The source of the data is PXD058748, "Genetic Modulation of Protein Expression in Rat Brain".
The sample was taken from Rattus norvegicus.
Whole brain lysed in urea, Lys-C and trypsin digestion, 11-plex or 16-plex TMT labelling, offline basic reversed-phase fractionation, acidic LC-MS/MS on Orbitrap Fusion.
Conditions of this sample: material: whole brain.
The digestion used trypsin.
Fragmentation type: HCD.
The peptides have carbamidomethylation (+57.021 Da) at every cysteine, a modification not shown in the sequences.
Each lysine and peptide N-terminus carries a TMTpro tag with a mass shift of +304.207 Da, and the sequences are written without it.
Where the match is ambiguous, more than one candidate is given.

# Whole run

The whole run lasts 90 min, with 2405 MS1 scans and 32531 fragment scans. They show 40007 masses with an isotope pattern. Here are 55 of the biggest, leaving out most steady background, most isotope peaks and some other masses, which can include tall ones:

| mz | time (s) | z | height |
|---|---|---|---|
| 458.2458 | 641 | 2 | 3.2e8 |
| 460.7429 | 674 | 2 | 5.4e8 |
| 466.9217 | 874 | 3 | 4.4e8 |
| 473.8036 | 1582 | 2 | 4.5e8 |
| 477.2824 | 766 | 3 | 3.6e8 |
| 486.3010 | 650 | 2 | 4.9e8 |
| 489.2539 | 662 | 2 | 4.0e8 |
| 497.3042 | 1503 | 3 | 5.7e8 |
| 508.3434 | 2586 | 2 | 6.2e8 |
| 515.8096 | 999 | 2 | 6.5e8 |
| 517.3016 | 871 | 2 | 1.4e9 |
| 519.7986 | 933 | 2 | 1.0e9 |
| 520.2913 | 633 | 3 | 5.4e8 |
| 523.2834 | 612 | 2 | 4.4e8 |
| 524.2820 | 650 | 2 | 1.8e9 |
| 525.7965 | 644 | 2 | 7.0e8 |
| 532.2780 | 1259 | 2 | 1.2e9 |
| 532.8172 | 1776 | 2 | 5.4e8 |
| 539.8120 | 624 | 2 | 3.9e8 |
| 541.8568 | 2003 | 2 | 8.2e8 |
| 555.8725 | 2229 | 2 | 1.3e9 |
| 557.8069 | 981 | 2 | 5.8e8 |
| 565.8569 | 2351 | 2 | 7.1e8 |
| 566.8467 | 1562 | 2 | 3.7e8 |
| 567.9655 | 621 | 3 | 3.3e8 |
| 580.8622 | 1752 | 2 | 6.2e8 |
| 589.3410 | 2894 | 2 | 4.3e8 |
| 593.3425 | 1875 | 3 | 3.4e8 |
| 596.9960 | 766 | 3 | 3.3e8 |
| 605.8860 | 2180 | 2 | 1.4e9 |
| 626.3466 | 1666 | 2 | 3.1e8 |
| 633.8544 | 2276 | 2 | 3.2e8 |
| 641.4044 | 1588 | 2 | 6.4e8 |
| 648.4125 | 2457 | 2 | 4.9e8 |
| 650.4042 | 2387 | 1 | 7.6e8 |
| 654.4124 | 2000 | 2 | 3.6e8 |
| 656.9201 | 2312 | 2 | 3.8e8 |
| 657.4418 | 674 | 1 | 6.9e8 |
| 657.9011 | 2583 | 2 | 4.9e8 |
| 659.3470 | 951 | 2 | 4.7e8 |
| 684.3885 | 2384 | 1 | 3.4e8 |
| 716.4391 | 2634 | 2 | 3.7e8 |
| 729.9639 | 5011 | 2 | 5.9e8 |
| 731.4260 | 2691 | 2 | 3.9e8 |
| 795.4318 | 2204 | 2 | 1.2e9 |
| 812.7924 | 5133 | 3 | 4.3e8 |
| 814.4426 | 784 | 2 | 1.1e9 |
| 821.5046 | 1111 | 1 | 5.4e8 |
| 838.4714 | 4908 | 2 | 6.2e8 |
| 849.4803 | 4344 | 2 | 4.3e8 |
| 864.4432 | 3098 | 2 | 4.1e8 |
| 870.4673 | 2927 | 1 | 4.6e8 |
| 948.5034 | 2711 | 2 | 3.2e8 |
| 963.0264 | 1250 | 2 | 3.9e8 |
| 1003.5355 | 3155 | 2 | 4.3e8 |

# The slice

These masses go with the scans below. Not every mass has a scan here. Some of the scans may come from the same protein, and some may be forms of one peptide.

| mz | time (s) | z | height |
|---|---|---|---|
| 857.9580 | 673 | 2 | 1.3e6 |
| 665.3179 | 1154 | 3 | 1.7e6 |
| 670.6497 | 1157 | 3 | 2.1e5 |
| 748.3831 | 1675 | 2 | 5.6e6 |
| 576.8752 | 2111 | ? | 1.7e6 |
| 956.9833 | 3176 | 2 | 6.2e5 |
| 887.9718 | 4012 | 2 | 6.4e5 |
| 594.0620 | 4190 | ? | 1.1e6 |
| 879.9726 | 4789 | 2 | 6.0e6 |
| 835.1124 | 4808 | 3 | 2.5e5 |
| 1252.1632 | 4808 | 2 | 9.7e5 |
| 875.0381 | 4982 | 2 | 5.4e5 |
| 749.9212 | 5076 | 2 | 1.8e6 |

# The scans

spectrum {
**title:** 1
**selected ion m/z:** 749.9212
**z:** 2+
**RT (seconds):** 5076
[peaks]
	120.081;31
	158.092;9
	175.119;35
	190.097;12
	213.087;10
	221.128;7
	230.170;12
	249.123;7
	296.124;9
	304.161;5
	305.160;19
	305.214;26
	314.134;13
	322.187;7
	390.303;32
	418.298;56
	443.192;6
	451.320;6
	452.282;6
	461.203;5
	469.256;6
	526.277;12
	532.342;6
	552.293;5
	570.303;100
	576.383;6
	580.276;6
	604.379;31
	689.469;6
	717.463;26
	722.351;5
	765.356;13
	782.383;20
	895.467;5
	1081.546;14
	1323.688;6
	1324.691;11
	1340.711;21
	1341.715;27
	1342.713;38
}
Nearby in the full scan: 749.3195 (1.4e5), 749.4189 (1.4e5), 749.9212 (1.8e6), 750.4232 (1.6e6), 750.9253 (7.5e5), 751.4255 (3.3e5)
Candidate sequences:
1) IWIPDTFFR, 50%
2) LWIPDTFFR, 50%
Fragment matches (first sequence):
Imm-F: 120.081
y1-NH3: 158.092
y1: 175.119
int PD: 213.087
int TF-CO: 221.128
int TF: 249.123
int PDT-H2O: 296.124
y2-NH3: 305.160
whole tag: 305.214
int PDT: 314.134
y2: 322.187
a1: 390.303
b1: 418.298
int PDTF: 461.203
y3: 469.256
y4-H2O: 552.293
y4: 570.303
a2: 576.383
b2: 604.379
a3: 689.469
b3: 717.463
y6-NH3: 765.356
y6: 782.383
y7: 895.467
y8: 1081.546

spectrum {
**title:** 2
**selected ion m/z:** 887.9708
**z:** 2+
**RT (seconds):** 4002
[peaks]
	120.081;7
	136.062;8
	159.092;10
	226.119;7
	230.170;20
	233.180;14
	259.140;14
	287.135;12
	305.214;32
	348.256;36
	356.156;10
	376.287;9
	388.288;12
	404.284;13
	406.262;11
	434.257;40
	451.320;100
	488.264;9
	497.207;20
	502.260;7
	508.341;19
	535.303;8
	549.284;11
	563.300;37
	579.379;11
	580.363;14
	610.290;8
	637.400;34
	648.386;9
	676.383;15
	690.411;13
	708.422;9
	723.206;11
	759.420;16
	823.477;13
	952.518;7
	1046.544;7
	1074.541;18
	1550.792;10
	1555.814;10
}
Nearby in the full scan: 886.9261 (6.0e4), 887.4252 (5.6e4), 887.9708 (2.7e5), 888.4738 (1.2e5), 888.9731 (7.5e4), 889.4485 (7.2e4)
Candidate sequences:
1) EELM[Oxidation]EWWK, 99%
Fragment matches:
Imm-W: 159.092
whole tag: 305.214
a1: 406.262
b1: 434.257
y1: 451.320
a2: 535.303
b2: 563.300
y2: 637.400
a3: 648.386
b3: 676.383
b4-CH4SO: 759.420
y3: 823.477
y4: 952.518
b6-CH4SO: 1074.541

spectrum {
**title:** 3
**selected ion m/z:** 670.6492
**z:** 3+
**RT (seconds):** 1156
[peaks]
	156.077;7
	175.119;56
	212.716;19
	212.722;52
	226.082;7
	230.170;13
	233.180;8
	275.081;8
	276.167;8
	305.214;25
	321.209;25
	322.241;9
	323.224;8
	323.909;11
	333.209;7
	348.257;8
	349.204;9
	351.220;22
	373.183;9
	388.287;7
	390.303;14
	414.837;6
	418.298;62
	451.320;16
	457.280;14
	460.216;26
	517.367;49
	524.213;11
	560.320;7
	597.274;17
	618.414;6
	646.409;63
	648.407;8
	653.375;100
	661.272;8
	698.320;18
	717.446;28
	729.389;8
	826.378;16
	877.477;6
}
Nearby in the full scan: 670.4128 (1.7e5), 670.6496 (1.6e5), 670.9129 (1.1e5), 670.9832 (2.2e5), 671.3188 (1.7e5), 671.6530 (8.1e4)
Candidate sequences:
1) LVEACNEQTHSM[Oxidation]DR, 99%
Fragment matches:
y1: 175.119
whole tag: 305.214
y3-CH4SO: 373.183
a1: 390.303
b1: 418.298
y4-CH4SO: 460.216
b2: 517.367
y4: 524.213
y5-CH4SO: 597.274
a3: 618.414
b3: 646.409
y5: 661.272
y6-CH4SO: 698.320
b4: 717.446
y7-CH4SO: 826.378
b5: 877.477

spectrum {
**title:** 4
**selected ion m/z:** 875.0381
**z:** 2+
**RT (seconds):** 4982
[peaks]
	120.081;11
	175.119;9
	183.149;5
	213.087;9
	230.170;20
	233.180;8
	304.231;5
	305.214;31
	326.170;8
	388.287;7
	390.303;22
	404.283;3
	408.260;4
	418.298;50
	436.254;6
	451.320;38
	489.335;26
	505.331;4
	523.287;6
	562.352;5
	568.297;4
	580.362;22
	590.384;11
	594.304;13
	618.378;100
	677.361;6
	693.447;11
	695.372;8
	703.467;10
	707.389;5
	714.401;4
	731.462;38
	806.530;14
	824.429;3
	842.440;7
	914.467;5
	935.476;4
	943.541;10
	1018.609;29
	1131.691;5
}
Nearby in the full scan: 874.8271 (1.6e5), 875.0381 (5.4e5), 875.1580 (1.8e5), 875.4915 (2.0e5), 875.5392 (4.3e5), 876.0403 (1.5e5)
Candidate sequences:
1) LAEIPDLLEK, 99%
Fragment matches:
int PD: 213.087
whole tag: 305.214
int IPD: 326.170
a1: 390.303
b1: 418.298
y1: 451.320
b2: 489.335
y2-H2O: 562.352
int PDLLE: 568.297
y2: 580.362
a3: 590.384
b3: 618.378
y3: 693.447
a4: 703.467
b4: 731.462
y4: 806.530
b6: 943.541
y6: 1018.609
y7: 1131.691

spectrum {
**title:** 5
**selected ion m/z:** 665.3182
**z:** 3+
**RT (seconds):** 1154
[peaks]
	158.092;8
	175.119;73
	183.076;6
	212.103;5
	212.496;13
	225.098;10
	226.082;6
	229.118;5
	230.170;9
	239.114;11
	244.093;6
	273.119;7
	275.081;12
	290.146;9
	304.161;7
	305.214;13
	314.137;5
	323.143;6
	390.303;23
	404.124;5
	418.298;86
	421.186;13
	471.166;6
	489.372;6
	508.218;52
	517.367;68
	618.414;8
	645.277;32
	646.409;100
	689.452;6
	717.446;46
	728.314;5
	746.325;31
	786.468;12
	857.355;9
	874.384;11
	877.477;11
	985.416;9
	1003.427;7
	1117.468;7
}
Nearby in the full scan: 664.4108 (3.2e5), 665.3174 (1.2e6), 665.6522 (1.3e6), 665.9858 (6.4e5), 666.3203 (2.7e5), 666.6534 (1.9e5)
Against scan 3, the neutral mass is about 15.99 Da lighter. The peaks in common include that scan's b1, b2, b3, b4, b5 and y1. Shifted by that mass: scan 3's y4 to 508.218, y5 to 645.277.
Candidate sequences:
1) LVEACNEQTHSMDR, 99%
Fragment matches:
y1-NH3: 158.092
y1: 175.119
int HS: 225.098
int NE-H2O: 226.082
int VE: 229.118
int TH: 239.114
int NE: 244.093
y2-NH3: 273.119
int CN: 275.081
y2: 290.146
whole tag: 305.214
y5-H2O(2+): 314.137
y5(2+): 323.143
a1: 390.303
int CNE: 404.124
b1: 418.298
y3: 421.186
int HSMD: 471.166
a2: 489.372
y4: 508.218
b2: 517.367
a3: 618.414
y5: 645.277
b3: 646.409
a4: 689.452
b4: 717.446
y6-H2O: 728.314
y6: 746.325
y7-NH3: 857.355
y7: 874.384
b5: 877.477
y8-H2O: 985.416
y8: 1003.427
y9: 1117.468

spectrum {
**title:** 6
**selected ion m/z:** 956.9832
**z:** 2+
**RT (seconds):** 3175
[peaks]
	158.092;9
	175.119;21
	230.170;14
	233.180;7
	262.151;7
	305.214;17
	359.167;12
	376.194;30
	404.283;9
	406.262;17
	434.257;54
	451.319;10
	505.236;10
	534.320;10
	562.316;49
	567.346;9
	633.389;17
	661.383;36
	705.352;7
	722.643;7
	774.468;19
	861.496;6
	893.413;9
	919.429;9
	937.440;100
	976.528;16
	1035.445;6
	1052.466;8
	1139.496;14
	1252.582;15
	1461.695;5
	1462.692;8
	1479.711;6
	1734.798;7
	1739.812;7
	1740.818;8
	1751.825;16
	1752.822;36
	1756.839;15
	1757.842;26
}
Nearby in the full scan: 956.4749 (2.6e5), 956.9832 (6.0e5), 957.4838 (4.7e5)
Candidate sequences:
1) EQVLSDTMSLENSR, 99%
Fragment matches:
y1-NH3: 158.092
y1: 175.119
y2: 262.151
whole tag: 305.214
y3-NH3: 359.167
y3: 376.194
a1: 406.262
b1: 434.257
y4: 505.236
a2: 534.320
b2: 562.316
a3: 633.389
b3: 661.383
y6: 705.352
b4: 774.468
b5: 861.496
y8-H2O: 919.429
y8: 937.440
b6: 976.528
y9-NH3: 1035.445
y9: 1052.466
y10: 1139.496
y11: 1252.582
y13-H2O: 1461.695
y13-NH3: 1462.692
y13: 1479.711

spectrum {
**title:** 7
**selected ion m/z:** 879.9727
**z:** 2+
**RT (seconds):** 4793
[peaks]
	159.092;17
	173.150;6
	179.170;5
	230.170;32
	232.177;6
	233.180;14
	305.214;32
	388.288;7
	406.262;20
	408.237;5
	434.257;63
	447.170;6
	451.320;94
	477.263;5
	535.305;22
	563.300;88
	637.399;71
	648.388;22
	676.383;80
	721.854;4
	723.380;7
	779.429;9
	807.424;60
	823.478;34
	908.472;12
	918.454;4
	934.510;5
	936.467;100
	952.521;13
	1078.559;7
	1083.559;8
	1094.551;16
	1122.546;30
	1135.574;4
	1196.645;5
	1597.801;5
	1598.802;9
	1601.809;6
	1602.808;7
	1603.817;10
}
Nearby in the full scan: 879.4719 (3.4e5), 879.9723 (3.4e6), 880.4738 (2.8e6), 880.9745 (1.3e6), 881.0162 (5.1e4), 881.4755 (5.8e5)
Compared with scan 2, the neutral mass is about 16.00 Da lighter. Recurring here: that scan's b1, b2, b3, y1, y2, y3 and y4.
Candidate sequences:
1) EELMEWWK, 99%
Fragment matches:
Imm-W: 159.092
whole tag: 305.214
a1: 406.262
b1: 434.257
int MEW: 447.170
y1: 451.320
a2: 535.305
b2: 563.300
y2: 637.399
a3: 648.388
b3: 676.383
a4: 779.429
b4: 807.424
y3: 823.478
a5: 908.472
b5-H2O: 918.454
y4-H2O: 934.510
b5: 936.467
y4: 952.521
y5: 1083.559
a6: 1094.551
b6: 1122.546
y6: 1196.645

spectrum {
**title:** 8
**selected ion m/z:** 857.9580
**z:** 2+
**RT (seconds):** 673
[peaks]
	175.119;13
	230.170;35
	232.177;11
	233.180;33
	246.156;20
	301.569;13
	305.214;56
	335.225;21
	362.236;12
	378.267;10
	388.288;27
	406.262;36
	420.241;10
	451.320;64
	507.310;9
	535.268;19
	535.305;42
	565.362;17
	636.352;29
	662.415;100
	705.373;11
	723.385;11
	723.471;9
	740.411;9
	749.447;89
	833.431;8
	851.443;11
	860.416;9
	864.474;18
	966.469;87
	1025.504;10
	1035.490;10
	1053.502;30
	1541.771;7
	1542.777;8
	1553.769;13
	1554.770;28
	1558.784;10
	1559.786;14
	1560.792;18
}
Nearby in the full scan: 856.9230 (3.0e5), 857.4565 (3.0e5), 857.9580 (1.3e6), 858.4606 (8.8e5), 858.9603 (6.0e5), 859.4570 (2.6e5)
Candidate sequences:
1) TETSQDSPNK, 99%
Fragment matches:
whole tag: 305.214
a1: 378.267
b1: 406.262
y1: 451.320
a2: 507.310
b2: 535.305
y2: 565.362
b3: 636.352
y3: 662.415
b4-H2O: 705.373
b4: 723.385
y4: 749.447
b5-H2O: 833.431
b5: 851.443
y5: 864.474
b6: 966.469
a7: 1025.504
b7-H2O: 1035.490
b7: 1053.502

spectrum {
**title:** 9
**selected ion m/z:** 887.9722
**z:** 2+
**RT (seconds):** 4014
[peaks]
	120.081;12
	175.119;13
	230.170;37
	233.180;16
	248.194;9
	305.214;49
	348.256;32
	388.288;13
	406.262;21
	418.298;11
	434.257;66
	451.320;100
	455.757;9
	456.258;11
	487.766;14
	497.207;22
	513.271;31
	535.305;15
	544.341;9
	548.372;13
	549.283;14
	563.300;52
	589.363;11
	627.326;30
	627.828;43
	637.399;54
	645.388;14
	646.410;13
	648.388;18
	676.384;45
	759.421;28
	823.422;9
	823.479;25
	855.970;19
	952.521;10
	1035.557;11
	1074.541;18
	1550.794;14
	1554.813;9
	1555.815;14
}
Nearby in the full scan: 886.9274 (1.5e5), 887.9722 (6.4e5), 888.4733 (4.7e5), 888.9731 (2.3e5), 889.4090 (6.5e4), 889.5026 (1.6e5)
Same precursor as scan 2 and at about the same time. Recurring here: that scan's b1, b2, b3, y1, y2, y3 and y4.
Candidate sequences:
1) EELM[Oxidation]EWWK, 99%
Fragment matches:
whole tag: 305.214
a1: 406.262
b1: 434.257
y1: 451.320
a2: 535.305
b2: 563.300
y2: 637.399
a3: 648.388
b3: 676.384
b4-CH4SO: 759.421
b4: 823.422
y3: 823.479
precursor-CH4SO(2+): 855.970
y4: 952.521
y5-CH4SO: 1035.557
b6-CH4SO: 1074.541

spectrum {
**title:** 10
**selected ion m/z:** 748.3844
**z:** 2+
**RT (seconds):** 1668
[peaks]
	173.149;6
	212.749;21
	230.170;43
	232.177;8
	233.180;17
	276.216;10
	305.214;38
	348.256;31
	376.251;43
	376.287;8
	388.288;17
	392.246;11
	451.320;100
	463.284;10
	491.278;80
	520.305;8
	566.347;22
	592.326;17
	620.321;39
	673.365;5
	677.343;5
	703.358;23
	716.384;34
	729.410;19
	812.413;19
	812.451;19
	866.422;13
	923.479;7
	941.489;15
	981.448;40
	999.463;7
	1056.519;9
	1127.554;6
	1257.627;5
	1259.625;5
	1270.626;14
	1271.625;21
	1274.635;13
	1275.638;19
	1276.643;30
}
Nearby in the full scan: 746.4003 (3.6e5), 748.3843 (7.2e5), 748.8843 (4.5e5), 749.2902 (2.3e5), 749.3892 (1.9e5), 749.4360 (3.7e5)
Candidate sequences:
1) ADEM[Oxidation]YDK, 99%
Fragment matches:
whole tag: 305.214
a1: 348.256
b1: 376.251
y1: 451.320
a2: 463.284
b2: 491.278
y2: 566.347
a3: 592.326
b3: 620.321
b4-CH4SO: 703.358
precursor-CH4SO(2+): 716.384
y3: 729.410
y4-CH4SO: 812.451
b5-CH4SO: 866.422
y5-CH4SO: 941.489
b6-CH4SO: 981.448
y6-CH4SO: 1056.519

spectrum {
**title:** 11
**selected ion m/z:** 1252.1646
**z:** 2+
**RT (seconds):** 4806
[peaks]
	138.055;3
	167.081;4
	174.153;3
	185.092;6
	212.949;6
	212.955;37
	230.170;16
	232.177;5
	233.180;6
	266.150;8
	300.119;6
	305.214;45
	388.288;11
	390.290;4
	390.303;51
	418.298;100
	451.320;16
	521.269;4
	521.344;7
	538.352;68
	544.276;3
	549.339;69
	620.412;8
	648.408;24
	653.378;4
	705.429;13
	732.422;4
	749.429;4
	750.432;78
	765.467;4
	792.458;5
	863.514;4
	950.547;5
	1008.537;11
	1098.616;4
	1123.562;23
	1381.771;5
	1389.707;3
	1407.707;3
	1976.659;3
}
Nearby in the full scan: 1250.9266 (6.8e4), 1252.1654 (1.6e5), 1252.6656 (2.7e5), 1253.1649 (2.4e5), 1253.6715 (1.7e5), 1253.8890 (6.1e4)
Candidate sequences:
1) IMVGSTDDPSVFSLPDSK, 99%
Fragment matches:
int PS-H2O: 167.081
int PS: 185.092
int DPS: 300.119
whole tag: 305.214
a1: 390.303
b1: 418.298
y1: 451.320
a2: 521.344
y2: 538.352
b2: 549.339
a3: 620.412
b3: 648.408
y3: 653.378
b4: 705.429
y4-H2O: 732.422
y4: 750.432
b5: 792.458
y5: 863.514
y6: 950.547
b7: 1008.537
b8: 1123.562

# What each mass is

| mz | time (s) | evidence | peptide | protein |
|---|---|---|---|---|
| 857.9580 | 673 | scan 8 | TETSQDSPNK | Vcan |
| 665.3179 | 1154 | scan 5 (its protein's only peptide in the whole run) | LVEACNEQTHSMDR | Mtmr9 (rests on one peptide) |
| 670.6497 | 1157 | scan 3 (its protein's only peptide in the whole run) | LVEACNEQTHSM[Oxidation]DR | Mtmr9 (rests on one peptide) |
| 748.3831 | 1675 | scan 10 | ADEM[Oxidation]YDK | Tomm70 |
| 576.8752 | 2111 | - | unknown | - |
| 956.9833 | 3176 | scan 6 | EQVLSDTMSLENSR | Lyst |
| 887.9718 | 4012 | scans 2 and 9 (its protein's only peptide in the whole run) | EELM[Oxidation]EWWK | Cpe (rests on one peptide) |
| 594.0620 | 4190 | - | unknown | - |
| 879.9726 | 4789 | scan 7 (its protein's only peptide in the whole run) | EELMEWWK | Cpe (rests on one peptide) |
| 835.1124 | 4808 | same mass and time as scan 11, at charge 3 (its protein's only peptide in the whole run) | IMVGSTDDPSVFSLPDSK | Prkab2 (rests on one peptide) |
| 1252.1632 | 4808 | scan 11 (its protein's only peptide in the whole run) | IMVGSTDDPSVFSLPDSK | Prkab2 (rests on one peptide) |
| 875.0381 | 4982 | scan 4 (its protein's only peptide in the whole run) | LAEIPDLLEK | Erbb3 (rests on one peptide) |
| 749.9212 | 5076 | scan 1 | IWIPDTFFR (I or L uncertain) | Gabrg2 (or a close relative) |